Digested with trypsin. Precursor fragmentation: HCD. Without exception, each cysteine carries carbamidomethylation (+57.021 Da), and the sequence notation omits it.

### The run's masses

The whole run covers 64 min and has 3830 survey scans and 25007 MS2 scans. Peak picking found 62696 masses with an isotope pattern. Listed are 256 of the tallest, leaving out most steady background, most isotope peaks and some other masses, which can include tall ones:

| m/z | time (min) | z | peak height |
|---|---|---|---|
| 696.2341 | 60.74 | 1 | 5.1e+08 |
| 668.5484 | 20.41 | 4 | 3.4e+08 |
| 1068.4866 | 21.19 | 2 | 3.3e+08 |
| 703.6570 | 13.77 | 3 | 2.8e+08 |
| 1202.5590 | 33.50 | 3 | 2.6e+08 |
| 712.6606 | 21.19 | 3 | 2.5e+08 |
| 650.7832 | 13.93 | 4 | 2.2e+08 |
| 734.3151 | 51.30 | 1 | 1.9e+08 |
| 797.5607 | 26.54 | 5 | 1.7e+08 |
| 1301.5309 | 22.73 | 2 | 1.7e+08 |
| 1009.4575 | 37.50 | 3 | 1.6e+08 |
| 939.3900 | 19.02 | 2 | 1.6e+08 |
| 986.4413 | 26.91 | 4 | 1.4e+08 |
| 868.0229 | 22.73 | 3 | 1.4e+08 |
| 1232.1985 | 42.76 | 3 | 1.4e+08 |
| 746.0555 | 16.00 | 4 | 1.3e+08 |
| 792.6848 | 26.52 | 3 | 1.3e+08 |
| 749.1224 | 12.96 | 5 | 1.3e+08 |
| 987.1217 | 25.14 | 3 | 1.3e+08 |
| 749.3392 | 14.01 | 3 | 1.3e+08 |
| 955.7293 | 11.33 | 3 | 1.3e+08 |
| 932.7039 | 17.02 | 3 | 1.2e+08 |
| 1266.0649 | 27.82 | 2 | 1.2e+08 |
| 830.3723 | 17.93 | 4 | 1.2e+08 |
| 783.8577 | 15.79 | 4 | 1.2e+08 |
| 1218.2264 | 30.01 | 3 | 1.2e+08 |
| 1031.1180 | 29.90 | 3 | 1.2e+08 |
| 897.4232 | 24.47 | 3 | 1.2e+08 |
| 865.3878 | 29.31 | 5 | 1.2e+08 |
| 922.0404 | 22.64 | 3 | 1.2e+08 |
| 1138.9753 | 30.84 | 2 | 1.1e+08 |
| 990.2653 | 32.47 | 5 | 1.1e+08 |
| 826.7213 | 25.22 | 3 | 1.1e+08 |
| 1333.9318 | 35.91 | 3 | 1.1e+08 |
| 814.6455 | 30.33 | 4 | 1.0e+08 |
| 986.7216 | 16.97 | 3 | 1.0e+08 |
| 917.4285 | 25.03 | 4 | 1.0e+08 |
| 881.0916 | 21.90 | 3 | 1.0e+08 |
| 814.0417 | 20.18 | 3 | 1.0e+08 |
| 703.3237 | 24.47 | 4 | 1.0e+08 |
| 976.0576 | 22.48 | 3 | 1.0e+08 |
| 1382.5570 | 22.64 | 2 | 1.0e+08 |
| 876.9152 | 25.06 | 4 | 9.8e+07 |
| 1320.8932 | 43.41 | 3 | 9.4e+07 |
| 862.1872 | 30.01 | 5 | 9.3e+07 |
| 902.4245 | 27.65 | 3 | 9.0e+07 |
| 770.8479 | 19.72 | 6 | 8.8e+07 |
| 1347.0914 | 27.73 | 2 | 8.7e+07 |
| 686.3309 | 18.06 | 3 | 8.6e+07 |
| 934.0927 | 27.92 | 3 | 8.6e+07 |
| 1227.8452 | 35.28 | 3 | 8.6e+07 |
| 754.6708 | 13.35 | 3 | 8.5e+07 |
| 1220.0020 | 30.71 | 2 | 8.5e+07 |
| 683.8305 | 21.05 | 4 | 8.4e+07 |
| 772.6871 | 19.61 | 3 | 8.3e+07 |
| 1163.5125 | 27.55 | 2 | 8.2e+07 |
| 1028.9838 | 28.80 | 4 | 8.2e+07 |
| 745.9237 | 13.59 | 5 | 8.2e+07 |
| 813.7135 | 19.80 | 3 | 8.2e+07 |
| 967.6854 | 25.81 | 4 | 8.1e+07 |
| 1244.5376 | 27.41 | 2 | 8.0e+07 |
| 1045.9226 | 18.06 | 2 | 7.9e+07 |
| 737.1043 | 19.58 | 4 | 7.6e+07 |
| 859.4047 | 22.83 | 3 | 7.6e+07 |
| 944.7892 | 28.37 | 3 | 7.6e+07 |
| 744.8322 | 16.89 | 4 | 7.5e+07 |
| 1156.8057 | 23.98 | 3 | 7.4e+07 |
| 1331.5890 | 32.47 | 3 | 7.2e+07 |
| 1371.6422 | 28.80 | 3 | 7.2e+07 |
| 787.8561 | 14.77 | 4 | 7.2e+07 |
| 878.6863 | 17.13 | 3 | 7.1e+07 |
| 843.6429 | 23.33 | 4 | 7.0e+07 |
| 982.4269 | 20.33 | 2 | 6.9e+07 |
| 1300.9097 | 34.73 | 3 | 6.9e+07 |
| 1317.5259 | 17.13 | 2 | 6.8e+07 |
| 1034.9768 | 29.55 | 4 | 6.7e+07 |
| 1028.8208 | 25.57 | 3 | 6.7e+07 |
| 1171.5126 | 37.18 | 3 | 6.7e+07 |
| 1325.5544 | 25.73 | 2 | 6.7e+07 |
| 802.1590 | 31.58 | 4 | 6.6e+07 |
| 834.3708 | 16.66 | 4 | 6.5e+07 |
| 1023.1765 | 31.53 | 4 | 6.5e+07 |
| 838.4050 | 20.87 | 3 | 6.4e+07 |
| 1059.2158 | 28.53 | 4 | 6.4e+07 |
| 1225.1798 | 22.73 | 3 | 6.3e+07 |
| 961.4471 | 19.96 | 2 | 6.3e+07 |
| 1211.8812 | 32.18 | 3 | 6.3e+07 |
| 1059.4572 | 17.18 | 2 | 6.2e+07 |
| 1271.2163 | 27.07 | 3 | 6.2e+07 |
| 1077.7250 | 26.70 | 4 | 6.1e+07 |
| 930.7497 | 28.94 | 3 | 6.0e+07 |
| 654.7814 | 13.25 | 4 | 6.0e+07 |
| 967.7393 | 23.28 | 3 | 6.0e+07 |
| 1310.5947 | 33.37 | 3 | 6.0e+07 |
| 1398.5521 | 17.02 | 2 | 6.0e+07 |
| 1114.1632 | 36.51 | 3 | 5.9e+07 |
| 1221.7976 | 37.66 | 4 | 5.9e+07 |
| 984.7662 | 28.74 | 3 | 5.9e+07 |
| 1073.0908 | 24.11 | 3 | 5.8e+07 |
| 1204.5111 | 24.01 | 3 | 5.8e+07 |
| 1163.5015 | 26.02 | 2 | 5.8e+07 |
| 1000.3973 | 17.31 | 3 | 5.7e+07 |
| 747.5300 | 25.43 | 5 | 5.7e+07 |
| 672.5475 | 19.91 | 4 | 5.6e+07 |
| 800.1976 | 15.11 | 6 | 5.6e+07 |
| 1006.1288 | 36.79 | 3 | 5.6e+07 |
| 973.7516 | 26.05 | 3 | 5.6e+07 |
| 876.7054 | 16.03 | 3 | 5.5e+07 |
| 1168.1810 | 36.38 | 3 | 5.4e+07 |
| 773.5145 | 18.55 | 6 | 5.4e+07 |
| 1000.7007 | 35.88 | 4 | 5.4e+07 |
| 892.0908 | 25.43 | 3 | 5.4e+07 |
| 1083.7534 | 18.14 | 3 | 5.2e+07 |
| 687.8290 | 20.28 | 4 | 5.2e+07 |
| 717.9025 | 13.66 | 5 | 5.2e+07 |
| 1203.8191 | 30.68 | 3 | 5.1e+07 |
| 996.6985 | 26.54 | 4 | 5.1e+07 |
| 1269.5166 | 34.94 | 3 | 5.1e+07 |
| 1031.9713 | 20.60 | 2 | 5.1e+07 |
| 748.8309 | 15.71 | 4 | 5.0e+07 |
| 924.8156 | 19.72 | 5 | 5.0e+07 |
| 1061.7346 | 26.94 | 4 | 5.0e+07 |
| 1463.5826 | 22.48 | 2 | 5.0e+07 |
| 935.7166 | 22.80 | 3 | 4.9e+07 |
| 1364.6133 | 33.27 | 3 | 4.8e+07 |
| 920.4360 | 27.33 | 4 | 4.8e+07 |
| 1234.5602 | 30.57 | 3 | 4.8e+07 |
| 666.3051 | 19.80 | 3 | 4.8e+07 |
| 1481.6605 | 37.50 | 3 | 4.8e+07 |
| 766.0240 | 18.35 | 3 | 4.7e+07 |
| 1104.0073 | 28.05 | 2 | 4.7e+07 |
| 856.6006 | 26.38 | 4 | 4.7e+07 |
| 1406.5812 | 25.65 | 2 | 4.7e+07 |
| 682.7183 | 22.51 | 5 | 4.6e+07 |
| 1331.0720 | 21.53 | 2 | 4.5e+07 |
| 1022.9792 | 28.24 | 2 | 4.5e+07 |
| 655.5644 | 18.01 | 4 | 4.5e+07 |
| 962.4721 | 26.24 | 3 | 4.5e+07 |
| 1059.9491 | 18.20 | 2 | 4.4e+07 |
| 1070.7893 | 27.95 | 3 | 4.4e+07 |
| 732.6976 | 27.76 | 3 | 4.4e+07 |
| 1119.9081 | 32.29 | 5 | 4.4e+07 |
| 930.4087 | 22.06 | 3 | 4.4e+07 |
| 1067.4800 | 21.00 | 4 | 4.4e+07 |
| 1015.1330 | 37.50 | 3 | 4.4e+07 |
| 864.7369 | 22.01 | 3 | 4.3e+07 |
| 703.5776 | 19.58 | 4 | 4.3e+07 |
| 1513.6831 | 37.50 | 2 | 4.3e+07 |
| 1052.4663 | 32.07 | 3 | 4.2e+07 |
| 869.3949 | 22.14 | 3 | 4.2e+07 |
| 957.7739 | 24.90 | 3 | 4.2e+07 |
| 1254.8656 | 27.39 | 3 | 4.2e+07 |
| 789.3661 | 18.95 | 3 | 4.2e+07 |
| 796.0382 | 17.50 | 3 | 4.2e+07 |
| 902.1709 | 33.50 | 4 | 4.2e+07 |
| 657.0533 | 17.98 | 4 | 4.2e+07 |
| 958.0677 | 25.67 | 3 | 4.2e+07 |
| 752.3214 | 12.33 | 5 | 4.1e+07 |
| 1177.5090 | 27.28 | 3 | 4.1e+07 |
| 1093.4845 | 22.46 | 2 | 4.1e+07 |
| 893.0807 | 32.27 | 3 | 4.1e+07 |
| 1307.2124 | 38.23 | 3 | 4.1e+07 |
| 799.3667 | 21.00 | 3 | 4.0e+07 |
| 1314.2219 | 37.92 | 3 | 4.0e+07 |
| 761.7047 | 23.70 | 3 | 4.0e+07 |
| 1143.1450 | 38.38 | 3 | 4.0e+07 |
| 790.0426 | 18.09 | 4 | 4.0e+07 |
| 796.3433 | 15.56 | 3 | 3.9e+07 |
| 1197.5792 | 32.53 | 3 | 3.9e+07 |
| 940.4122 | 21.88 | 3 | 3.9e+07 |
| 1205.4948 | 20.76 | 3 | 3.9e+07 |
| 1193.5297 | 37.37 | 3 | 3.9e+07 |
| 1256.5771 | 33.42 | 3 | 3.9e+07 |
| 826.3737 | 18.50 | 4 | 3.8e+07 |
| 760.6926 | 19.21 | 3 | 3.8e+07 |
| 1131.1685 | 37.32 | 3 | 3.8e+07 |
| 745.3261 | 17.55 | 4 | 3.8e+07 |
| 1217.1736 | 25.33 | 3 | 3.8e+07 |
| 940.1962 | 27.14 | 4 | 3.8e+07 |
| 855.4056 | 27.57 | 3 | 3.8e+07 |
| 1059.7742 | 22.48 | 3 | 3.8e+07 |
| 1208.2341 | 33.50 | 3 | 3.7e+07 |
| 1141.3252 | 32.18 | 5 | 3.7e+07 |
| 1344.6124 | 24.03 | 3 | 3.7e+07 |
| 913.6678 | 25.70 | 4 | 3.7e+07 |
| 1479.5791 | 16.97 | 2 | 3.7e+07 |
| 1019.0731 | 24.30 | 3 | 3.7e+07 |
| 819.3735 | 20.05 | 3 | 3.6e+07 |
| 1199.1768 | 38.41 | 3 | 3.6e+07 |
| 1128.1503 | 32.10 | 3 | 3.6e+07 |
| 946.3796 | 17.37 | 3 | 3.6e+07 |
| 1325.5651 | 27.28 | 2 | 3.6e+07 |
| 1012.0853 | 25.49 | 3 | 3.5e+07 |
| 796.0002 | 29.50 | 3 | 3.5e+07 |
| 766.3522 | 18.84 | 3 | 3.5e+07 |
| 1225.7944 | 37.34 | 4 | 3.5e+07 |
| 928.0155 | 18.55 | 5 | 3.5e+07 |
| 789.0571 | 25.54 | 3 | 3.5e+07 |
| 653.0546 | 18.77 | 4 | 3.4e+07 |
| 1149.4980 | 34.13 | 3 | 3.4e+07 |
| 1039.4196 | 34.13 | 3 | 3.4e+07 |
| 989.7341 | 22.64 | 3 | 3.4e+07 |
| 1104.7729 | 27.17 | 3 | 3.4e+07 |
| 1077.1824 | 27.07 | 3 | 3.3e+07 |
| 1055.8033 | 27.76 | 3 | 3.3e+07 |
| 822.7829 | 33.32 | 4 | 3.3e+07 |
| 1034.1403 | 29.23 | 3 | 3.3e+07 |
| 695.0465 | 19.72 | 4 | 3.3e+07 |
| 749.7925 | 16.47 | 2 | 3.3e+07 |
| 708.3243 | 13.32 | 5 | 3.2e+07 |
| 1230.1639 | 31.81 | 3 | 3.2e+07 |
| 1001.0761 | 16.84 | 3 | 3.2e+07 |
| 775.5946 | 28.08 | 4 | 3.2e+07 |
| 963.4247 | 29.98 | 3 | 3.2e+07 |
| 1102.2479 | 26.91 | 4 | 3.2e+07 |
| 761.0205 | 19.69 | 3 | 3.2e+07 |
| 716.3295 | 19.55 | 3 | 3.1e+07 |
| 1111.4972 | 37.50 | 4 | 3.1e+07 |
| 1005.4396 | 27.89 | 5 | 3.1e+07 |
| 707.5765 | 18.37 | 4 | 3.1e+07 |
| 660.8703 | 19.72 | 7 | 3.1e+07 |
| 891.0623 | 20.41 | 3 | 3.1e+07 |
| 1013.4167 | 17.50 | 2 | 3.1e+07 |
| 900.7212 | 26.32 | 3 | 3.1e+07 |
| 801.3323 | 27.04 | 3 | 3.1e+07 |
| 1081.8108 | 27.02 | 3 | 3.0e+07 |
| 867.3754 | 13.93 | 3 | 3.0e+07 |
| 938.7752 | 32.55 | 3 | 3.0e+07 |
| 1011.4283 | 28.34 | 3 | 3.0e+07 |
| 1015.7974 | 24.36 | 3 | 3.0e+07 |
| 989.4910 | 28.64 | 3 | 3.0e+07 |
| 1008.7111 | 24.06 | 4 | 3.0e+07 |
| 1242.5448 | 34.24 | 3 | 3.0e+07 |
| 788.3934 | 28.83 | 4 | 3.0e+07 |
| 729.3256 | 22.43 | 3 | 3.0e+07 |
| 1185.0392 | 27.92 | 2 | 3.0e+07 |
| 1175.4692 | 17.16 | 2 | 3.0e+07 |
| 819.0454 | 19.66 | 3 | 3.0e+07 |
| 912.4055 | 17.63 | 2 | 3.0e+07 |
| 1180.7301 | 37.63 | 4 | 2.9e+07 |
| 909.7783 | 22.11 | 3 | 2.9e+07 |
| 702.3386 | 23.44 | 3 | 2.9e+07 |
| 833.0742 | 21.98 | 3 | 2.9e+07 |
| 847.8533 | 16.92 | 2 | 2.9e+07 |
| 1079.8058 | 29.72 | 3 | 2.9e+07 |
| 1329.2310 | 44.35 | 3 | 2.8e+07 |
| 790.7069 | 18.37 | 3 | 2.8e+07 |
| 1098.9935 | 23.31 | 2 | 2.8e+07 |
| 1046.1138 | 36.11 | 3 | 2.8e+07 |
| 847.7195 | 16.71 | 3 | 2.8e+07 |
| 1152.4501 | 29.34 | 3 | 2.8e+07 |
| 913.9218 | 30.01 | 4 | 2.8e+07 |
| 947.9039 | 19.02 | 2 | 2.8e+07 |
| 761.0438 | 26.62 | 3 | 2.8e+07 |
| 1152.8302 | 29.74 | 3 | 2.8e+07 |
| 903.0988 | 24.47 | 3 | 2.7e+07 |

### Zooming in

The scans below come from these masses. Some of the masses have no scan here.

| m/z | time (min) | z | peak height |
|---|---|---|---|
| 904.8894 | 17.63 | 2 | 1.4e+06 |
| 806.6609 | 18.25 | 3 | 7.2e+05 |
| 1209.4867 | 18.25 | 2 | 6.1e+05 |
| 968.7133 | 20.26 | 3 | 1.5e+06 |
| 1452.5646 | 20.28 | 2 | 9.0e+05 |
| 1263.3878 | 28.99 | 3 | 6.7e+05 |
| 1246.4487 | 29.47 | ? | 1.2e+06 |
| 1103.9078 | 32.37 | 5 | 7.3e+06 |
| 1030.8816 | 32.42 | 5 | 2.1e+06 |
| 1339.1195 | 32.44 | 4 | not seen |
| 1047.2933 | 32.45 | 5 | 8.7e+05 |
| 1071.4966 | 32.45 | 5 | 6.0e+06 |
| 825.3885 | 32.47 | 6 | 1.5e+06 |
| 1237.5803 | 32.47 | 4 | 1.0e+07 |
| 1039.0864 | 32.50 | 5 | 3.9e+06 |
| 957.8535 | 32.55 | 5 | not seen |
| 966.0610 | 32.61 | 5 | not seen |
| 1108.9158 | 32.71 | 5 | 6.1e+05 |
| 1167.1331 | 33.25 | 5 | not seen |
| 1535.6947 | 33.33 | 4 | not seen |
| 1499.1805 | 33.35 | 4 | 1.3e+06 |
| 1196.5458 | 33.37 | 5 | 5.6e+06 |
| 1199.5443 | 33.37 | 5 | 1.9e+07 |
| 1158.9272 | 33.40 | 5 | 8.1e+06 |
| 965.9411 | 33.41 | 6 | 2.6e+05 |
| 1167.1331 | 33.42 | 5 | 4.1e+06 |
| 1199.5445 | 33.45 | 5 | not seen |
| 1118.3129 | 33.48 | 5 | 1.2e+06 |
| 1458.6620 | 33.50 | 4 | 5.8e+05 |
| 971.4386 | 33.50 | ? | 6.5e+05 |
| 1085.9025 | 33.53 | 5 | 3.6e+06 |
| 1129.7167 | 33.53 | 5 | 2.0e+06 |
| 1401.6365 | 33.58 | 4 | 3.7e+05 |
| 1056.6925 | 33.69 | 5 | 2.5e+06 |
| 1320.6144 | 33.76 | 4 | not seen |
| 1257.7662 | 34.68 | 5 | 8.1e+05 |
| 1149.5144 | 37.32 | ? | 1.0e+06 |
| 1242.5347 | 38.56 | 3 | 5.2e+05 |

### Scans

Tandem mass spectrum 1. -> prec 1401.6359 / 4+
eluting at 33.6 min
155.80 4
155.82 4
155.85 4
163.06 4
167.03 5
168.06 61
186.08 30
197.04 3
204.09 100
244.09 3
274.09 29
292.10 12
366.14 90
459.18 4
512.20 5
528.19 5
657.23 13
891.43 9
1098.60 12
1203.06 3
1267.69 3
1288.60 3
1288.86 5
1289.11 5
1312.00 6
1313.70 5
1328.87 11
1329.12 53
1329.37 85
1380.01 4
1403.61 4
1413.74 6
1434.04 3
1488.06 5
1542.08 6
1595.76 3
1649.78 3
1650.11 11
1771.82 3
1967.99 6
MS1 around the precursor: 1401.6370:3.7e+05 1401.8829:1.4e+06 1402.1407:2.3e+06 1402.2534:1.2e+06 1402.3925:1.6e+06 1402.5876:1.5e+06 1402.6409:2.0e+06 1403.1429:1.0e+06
Candidates: unidentified

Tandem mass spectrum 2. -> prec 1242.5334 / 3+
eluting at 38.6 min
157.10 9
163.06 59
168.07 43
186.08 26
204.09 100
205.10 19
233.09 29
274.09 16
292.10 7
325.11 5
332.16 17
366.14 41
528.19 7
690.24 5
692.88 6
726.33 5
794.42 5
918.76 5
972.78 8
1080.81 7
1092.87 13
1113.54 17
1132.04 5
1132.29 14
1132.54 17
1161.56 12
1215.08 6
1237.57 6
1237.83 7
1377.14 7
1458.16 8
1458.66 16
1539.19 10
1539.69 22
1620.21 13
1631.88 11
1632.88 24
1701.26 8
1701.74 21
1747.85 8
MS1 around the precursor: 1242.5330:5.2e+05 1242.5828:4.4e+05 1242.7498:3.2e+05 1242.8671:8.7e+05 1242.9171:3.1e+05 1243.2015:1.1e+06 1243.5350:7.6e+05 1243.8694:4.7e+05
Candidates: no confident match

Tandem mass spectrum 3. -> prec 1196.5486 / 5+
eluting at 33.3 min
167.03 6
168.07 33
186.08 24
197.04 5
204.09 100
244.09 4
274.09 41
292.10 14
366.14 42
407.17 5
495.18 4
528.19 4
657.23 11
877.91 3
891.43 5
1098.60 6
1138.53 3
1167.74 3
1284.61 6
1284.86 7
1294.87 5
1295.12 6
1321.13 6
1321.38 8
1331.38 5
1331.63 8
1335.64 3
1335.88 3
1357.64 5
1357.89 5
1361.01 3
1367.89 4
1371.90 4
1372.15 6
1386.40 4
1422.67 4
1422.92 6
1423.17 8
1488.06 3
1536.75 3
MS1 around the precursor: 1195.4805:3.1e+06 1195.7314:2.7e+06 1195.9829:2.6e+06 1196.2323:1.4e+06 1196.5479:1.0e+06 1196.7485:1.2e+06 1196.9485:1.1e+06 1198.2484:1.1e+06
Candidates: no peptide assigned

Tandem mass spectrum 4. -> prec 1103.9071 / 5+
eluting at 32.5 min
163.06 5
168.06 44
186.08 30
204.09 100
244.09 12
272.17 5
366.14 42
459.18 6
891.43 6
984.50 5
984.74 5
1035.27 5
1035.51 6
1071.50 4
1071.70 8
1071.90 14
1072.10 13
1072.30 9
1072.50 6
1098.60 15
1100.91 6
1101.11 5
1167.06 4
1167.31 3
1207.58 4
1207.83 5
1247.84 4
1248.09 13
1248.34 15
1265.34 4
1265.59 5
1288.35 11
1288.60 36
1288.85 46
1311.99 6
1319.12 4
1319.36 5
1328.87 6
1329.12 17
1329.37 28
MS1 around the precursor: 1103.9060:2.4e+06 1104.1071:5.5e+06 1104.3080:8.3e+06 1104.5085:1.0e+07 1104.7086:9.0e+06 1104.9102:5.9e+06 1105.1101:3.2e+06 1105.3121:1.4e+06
Candidates: unidentified

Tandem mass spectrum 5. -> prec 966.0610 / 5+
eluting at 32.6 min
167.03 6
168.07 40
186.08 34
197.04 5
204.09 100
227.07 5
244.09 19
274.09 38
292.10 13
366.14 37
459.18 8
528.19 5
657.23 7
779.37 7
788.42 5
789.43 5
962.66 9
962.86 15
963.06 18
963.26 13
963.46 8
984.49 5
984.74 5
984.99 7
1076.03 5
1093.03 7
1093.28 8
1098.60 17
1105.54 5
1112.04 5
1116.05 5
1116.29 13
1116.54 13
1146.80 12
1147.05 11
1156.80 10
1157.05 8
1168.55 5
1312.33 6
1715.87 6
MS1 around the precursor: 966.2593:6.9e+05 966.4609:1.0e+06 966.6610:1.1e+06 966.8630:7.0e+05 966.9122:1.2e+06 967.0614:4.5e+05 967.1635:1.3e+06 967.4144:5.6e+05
Candidates: unidentified

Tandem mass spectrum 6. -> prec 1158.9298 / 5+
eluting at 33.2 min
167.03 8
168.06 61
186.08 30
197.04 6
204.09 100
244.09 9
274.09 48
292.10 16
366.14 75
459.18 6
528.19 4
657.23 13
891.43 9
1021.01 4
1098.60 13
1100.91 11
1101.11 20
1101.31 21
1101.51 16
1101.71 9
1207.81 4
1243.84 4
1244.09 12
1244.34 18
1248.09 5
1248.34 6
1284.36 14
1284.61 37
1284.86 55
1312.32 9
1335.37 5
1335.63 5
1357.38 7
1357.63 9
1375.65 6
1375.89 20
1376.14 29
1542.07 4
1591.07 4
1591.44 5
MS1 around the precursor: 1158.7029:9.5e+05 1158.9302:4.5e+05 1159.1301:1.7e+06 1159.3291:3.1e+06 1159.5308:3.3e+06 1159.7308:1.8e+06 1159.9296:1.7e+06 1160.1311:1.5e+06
Candidates: unassigned

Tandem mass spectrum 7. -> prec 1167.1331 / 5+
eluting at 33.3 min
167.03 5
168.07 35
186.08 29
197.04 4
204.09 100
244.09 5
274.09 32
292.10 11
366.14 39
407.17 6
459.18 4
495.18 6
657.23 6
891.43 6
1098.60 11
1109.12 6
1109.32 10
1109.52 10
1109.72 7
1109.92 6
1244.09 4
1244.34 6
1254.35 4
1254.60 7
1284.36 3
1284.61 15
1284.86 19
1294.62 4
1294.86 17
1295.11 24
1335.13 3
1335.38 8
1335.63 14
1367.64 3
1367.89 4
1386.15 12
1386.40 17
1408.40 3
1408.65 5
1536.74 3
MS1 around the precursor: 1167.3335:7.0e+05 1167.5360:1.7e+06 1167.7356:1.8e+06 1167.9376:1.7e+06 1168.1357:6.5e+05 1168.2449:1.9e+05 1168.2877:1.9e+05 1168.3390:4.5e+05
Candidates: unidentified

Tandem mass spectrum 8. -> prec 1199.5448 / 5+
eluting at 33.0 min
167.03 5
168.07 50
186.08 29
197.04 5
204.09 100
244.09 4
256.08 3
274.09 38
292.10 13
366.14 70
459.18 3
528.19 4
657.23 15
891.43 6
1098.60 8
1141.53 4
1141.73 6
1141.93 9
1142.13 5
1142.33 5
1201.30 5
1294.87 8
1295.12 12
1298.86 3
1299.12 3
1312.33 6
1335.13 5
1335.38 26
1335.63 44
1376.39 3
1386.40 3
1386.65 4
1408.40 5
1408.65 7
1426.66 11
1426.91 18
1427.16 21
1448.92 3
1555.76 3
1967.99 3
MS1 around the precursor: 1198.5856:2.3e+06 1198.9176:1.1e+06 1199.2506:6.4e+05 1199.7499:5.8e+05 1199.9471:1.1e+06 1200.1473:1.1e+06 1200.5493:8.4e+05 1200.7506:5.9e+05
Candidates: no confident match

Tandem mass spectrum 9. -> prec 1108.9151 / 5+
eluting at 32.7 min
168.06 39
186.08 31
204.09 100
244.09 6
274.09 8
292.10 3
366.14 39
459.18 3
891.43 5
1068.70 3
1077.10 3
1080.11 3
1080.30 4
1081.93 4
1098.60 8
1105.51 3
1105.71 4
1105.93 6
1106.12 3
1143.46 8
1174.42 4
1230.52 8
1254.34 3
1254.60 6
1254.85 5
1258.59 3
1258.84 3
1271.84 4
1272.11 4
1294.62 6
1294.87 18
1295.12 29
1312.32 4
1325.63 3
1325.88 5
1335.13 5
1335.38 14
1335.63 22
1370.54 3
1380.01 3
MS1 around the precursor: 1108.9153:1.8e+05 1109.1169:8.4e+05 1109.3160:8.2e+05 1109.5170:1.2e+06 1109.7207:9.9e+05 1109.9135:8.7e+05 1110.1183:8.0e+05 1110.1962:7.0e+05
Candidates: no peptide assigned

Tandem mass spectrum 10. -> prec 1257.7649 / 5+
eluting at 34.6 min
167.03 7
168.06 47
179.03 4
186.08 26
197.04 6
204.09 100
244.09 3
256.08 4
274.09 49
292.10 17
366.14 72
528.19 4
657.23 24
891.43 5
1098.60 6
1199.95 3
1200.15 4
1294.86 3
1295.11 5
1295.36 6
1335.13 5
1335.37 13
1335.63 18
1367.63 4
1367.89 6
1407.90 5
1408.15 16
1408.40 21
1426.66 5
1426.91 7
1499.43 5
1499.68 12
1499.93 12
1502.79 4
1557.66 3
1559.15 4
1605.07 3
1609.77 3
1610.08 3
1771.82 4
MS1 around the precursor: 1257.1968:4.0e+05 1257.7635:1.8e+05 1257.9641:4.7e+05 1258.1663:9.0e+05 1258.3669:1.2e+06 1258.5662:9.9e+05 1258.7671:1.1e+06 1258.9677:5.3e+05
Candidates: unidentified

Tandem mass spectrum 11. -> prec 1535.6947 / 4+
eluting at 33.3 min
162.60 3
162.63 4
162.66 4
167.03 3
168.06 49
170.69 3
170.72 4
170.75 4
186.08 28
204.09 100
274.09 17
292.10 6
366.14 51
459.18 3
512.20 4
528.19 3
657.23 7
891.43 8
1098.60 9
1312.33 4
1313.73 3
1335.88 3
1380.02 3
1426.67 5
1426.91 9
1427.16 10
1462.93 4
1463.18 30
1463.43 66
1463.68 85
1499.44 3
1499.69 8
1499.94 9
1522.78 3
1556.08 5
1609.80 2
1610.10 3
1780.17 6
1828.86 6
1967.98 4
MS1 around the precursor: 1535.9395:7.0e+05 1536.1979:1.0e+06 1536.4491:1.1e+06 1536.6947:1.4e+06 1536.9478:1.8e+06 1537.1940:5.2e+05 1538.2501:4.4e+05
Candidates: unidentified

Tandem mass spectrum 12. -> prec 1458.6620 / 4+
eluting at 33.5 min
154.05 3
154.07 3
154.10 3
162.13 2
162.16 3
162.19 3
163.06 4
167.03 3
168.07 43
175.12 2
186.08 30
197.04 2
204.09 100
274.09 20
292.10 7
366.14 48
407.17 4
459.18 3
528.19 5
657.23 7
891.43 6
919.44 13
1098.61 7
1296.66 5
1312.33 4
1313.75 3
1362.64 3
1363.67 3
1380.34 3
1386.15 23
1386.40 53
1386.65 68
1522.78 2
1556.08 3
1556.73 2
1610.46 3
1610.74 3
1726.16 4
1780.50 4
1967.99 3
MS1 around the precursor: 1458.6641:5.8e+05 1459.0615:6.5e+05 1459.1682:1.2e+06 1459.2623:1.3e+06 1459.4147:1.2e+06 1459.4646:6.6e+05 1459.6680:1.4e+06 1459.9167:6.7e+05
Candidates: none found

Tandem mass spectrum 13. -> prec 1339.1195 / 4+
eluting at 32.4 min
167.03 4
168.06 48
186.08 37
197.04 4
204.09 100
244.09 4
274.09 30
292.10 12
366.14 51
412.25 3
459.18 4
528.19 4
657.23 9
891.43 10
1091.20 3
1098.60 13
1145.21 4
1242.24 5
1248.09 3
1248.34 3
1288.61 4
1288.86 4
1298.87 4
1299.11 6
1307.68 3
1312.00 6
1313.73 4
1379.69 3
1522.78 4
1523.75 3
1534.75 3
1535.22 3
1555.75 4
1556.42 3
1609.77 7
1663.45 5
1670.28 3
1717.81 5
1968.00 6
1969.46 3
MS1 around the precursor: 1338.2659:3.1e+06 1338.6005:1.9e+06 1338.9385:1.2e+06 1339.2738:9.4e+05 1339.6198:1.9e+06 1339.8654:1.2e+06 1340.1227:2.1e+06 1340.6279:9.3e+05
Candidates: no reliable match

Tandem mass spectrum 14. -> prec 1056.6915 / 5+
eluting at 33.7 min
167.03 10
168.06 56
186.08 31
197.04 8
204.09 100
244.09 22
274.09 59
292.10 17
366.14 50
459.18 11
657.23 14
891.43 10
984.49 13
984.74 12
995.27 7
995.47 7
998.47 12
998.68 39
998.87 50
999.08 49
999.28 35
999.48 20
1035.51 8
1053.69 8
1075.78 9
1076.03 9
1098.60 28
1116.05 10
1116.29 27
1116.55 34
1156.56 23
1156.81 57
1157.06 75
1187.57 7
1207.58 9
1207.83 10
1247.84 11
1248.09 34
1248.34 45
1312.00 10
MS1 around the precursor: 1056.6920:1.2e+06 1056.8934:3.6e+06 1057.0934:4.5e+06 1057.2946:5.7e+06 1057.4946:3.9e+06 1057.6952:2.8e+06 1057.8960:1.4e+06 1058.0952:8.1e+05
Candidates: no confident match

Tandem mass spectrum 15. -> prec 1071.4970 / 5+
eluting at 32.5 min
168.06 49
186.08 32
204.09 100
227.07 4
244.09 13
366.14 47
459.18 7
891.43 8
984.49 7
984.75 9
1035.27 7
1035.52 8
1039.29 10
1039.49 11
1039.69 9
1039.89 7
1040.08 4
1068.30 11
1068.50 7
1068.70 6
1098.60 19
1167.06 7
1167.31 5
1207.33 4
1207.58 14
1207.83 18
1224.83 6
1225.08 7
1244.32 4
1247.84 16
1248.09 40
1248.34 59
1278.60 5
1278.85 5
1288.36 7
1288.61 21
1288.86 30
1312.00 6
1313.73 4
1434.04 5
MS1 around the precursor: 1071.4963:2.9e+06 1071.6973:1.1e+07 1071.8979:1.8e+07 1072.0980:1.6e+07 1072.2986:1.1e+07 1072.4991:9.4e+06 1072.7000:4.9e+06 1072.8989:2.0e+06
Candidates: unassigned

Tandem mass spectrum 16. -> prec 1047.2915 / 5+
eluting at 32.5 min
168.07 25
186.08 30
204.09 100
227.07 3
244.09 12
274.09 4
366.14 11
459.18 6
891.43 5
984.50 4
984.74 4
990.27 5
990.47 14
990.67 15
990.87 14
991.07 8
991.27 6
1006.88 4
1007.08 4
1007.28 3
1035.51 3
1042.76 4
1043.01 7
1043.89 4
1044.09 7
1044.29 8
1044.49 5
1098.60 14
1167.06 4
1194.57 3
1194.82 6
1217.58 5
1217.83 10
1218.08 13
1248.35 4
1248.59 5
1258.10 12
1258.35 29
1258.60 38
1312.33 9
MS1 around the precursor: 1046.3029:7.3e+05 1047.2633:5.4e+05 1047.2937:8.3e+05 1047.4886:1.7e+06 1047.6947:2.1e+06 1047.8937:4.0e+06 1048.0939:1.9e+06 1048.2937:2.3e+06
Candidates: no confident match

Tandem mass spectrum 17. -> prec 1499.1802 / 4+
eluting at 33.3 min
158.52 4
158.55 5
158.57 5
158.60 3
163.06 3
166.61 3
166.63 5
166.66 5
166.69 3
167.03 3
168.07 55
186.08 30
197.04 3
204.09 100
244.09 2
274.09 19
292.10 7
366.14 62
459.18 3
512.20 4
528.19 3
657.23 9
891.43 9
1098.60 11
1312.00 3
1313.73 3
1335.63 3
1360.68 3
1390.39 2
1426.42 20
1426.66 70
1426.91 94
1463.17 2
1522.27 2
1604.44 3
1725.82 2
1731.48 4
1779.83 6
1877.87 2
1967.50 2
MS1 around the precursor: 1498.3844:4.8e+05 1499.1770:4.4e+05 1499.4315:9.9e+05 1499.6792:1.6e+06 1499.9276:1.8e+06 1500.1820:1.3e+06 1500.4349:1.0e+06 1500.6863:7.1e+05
Candidates: no confident match

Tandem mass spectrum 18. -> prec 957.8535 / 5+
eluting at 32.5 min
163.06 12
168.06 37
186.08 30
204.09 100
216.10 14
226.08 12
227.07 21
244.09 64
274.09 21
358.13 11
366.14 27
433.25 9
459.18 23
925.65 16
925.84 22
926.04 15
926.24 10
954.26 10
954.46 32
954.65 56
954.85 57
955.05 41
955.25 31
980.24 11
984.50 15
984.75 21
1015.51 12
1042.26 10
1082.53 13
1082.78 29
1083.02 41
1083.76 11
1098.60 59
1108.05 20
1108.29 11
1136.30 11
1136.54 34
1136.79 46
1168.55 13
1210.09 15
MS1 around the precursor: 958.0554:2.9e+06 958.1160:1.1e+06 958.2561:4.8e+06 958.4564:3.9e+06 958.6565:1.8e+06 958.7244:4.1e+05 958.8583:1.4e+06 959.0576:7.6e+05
Candidates: no reliable match

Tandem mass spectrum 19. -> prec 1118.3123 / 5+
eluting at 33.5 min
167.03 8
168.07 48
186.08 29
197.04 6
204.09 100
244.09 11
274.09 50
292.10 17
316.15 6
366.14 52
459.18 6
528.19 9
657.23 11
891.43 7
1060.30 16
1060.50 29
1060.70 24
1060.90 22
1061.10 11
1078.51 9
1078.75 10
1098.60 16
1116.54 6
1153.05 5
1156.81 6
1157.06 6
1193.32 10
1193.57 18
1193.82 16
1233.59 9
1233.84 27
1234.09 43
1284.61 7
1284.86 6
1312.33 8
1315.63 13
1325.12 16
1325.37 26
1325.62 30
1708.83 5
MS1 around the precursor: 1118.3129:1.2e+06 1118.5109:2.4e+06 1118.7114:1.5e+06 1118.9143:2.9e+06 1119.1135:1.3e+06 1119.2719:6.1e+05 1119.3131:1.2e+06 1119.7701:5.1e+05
Candidates: no peptide assigned

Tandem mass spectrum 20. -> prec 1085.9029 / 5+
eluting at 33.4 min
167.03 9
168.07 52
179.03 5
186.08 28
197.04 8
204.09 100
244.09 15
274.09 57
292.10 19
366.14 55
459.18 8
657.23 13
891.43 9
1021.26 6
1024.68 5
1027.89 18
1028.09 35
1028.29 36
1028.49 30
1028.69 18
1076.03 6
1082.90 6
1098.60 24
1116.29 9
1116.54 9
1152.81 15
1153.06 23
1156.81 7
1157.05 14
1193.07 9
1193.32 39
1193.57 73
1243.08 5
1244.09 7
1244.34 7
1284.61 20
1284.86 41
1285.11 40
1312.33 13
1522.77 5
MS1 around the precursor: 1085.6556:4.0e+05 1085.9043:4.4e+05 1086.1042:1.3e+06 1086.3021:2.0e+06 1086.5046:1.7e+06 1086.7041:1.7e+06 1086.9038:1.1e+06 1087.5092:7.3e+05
Candidates: no confident match

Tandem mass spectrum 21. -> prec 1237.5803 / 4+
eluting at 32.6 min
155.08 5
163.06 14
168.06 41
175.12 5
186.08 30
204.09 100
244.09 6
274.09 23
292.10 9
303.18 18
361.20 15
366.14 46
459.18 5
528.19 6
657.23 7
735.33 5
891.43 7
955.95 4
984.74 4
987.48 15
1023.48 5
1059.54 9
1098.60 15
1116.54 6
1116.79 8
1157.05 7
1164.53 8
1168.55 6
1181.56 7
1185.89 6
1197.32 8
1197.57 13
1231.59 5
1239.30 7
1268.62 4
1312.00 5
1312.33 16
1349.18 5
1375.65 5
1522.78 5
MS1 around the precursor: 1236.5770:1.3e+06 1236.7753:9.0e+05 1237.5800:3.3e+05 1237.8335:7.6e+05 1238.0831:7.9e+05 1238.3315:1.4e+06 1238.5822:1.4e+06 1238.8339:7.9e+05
Candidates: no confident match

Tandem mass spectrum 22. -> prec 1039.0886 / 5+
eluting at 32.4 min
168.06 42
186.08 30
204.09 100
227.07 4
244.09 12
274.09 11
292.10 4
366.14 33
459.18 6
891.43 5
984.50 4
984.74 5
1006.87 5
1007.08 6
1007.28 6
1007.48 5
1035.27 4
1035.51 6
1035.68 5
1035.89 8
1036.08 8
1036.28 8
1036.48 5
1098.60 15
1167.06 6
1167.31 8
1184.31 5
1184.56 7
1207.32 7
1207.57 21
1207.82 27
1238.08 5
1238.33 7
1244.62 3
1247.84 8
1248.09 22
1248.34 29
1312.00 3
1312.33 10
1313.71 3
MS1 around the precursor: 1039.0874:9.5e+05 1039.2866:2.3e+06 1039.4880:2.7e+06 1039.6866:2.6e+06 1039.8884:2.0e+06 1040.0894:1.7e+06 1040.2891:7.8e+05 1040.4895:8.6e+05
Candidates: unidentified

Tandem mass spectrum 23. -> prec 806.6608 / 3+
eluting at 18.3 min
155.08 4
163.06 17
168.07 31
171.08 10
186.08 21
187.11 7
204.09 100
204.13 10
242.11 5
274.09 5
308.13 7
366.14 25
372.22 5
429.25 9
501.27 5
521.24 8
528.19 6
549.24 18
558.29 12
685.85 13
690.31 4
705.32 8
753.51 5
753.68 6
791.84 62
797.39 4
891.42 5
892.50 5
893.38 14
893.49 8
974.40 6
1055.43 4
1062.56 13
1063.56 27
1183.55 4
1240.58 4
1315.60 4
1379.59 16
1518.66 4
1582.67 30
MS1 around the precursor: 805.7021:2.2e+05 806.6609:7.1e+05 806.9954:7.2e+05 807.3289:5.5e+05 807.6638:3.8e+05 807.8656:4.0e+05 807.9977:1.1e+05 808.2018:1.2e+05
Candidates:
1) DVNCSVM[Oxidation]GPQEK with an N-glycan of about 1038 Da, composition not settled - 0.90
Annotated peaks:
* 204.09 = oxonium HexNAc
* 791.84 = Y1++
* 168.07 = oxonium HexNAc-2H2O
* 1582.67 = Y1+
* 366.14 = oxonium HexHexNAc
* 186.08 = oxonium HexNAc-H2O
* 1379.59 = Y0+
* 893.38 = Y2++
* 558.29 = y5+
* 705.32 = y6+
* 187.11 = a2+
* 974.40 = Y3++
* 528.19 = oxonium Hex2HexNAc
* 891.42 = y8+
* 501.27 = y4+
* 1055.43 = Y4++
* 155.08 = GP internal
* 690.31 = Y0++

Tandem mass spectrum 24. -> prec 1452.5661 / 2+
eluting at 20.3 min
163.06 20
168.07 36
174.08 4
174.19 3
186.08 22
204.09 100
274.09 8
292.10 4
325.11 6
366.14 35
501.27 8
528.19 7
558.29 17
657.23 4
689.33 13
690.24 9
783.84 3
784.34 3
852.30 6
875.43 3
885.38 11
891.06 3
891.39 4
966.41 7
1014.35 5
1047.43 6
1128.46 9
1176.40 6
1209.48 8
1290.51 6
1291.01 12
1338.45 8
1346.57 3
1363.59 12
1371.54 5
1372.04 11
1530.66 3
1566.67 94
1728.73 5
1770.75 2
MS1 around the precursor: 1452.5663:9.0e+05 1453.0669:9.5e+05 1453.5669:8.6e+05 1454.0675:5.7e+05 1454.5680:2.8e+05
Candidates:
1) DVNCSVMGPQEK carrying about 1541 Da of N-glycan of unsettled composition - 0.90
Annotated peaks:
* 204.09 = oxonium HexNAc
* 1566.67 = Y1+
* 168.07 = oxonium HexNAc-2H2O
* 366.14 = oxonium HexHexNAc
* 186.08 = oxonium HexNAc-H2O
* 558.29 = y5+
* 689.33 = y6+
* 1363.59 = Y0+
* 885.38 = Y2++
* 1128.46 = Y5++
* 501.27 = y4+
* 528.19 = oxonium Hex2HexNAc
* 966.41 = Y3++
* 1047.43 = Y4++
* 875.43 = y8+
* 784.34 = Y1++ isotope
* 783.84 = Y1++

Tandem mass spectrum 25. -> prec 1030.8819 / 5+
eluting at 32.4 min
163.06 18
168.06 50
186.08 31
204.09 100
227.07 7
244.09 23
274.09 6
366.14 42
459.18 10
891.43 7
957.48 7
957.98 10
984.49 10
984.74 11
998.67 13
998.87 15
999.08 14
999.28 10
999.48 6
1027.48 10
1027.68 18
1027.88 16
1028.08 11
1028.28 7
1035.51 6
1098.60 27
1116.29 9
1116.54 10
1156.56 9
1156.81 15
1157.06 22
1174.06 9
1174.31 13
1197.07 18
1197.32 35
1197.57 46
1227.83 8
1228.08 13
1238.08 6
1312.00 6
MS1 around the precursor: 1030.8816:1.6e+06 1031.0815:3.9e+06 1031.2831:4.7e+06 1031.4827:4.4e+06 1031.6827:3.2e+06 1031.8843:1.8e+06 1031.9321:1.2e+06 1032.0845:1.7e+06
Candidates: unidentified

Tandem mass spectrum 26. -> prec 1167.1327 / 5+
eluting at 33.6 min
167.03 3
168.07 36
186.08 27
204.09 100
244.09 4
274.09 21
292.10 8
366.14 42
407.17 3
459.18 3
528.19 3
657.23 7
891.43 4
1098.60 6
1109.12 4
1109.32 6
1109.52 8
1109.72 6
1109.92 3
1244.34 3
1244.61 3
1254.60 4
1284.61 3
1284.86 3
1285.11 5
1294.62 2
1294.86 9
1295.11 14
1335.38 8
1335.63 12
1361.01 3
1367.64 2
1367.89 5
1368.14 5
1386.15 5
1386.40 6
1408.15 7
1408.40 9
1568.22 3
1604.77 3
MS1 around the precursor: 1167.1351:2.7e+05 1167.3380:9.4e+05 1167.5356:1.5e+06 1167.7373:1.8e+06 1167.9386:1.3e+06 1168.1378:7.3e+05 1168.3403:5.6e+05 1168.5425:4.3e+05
Candidates: unidentified

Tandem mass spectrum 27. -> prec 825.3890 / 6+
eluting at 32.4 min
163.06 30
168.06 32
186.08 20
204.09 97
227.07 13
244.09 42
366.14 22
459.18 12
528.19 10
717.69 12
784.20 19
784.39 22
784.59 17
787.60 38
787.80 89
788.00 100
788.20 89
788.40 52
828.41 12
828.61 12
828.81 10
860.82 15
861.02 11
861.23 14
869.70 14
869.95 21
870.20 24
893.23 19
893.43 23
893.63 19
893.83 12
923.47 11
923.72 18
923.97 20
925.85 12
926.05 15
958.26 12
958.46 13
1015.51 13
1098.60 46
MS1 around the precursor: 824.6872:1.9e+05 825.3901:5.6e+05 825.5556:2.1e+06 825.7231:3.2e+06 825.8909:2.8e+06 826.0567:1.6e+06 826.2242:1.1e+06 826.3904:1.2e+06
Candidates: unknown

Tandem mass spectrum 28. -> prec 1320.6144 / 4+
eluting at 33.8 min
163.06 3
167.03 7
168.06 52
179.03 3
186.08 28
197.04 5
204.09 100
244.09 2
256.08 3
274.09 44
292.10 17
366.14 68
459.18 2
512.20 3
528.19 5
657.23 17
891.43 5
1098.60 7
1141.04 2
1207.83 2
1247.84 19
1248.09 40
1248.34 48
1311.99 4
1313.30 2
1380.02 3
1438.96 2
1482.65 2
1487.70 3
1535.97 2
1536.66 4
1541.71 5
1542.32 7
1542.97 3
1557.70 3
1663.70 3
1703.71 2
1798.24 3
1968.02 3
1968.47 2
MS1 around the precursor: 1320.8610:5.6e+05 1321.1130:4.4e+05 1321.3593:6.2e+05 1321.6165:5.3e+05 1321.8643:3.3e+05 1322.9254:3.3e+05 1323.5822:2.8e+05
Candidates: unknown

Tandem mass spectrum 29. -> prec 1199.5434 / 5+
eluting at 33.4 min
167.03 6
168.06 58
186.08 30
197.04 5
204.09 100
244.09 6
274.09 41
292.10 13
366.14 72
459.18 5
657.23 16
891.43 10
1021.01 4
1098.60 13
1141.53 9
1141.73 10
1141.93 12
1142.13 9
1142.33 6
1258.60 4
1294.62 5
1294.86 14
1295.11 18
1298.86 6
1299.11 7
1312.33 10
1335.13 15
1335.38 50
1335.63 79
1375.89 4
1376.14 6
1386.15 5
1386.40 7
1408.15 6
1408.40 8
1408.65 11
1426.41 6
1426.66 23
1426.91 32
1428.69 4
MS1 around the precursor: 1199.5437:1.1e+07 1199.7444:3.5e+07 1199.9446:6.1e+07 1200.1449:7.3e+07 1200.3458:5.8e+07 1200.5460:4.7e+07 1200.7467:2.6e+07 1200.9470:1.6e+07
Candidates: unidentified

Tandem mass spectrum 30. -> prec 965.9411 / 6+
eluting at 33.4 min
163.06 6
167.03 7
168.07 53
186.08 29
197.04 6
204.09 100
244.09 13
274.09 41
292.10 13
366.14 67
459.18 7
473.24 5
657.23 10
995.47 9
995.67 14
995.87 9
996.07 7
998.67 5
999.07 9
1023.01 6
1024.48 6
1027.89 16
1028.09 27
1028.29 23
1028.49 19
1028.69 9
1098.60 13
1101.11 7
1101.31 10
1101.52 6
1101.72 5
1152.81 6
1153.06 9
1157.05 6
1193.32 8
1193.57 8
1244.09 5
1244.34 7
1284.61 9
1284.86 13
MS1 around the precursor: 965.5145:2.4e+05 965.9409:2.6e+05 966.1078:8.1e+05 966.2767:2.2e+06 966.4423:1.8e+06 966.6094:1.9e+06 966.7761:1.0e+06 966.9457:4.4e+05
Candidates: unidentified

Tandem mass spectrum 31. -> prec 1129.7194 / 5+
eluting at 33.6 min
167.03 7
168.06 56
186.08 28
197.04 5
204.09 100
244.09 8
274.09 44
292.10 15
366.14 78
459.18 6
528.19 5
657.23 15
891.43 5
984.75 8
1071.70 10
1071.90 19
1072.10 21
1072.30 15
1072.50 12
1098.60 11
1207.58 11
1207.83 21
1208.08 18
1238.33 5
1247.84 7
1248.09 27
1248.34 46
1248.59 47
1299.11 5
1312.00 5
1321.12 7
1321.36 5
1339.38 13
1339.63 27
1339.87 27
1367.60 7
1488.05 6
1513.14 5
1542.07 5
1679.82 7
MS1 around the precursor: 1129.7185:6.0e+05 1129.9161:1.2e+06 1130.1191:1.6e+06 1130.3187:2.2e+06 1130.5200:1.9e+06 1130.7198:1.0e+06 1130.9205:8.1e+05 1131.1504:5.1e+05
Candidates: no reliable match

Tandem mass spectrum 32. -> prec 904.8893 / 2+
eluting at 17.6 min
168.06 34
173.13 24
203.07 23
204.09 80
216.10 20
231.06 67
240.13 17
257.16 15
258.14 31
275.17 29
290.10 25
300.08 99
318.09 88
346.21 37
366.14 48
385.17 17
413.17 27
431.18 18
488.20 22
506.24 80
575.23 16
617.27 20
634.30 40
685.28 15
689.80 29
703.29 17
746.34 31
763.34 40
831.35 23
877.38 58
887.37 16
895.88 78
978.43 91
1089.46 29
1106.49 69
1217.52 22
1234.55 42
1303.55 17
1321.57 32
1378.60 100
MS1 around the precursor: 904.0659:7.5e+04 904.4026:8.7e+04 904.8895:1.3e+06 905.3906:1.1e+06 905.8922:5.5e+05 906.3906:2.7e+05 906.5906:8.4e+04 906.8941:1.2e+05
Candidates:
1) DDSLGSQQTNEQCAQK - 0.99
Annotated peaks:
* 1378.60 = y12+
* 300.08 = b3-H2O+
* 978.43 = y8+
* 318.09 = b3+
* 506.24 = y4+
* 895.88 = precursor-H2O++
* 1106.49 = y9+
* 231.06 = b2+
* 877.38 = y7+
* 1234.55 = y10+
* 763.34 = y6+
* 634.30 = y5+
* 346.21 = y3+
* 1321.57 = y11+
* 258.14 = y2-NH3+
* 746.34 = y13++
* 689.80 = y12++
* 275.17 = y2+
* 1089.46 = y9-NH3+
* 413.17 = b4-H2O+
* 290.10 = a3+
* 203.07 = a2+
* 831.35 = b8+
* 1217.52 = y10-NH3+
* 488.20 = b5+
* 216.10 = SQ internal
* 617.27 = y5-NH3+
* 431.18 = b4+
* 703.29 = b7+
* 575.23 = b6+
* 685.28 = b7-H2O+
* 257.16 = y2-H2O+

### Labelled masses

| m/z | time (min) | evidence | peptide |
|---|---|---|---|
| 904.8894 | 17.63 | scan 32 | DDSLGSQQTNEQCAQK |
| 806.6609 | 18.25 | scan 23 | DVNCSVM[Oxidation]GPQEK, glycosylated (about 1038 Da of glycan, composition uncertain) |
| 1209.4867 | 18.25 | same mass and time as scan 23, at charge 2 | DVNCSVM[Oxidation]GPQEK plus an N-glycan near 1038 Da; its composition is open |
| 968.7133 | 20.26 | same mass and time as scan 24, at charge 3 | DVNCSVMGPQEK, glycosylated (about 1541 Da of glycan, composition uncertain) |
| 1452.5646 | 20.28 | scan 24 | DVNCSVMGPQEK carrying about 1541 Da of N-glycan of unsettled composition |
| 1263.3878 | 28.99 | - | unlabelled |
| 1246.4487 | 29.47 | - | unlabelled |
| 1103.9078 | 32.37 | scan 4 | unlabelled |
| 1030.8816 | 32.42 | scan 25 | unlabelled |
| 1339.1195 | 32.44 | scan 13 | unlabelled |
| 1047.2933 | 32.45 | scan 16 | unlabelled |
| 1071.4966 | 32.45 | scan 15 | unlabelled |
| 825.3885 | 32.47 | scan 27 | unlabelled |
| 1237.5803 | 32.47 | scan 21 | unlabelled |
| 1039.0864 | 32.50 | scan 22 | unlabelled |
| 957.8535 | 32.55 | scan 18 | unlabelled |
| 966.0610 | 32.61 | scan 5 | unlabelled |
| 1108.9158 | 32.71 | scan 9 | unlabelled |
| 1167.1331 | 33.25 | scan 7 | unlabelled |
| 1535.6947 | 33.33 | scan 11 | unlabelled |
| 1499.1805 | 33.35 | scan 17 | unlabelled |
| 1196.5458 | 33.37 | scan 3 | unlabelled |
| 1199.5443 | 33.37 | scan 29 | unlabelled |
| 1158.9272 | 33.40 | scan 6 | unlabelled |
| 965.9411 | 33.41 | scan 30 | unlabelled |
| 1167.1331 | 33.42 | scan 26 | unlabelled |
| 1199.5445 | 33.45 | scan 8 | unlabelled |
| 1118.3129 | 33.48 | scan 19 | unlabelled |
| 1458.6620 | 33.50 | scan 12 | unlabelled |
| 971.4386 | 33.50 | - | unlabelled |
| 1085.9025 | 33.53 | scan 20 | unlabelled |
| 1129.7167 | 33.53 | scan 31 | unlabelled |
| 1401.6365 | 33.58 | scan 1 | unlabelled |
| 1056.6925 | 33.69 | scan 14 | unlabelled |
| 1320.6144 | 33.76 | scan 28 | unlabelled |
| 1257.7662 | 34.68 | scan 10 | unlabelled |
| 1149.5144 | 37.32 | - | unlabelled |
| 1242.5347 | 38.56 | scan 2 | unlabelled |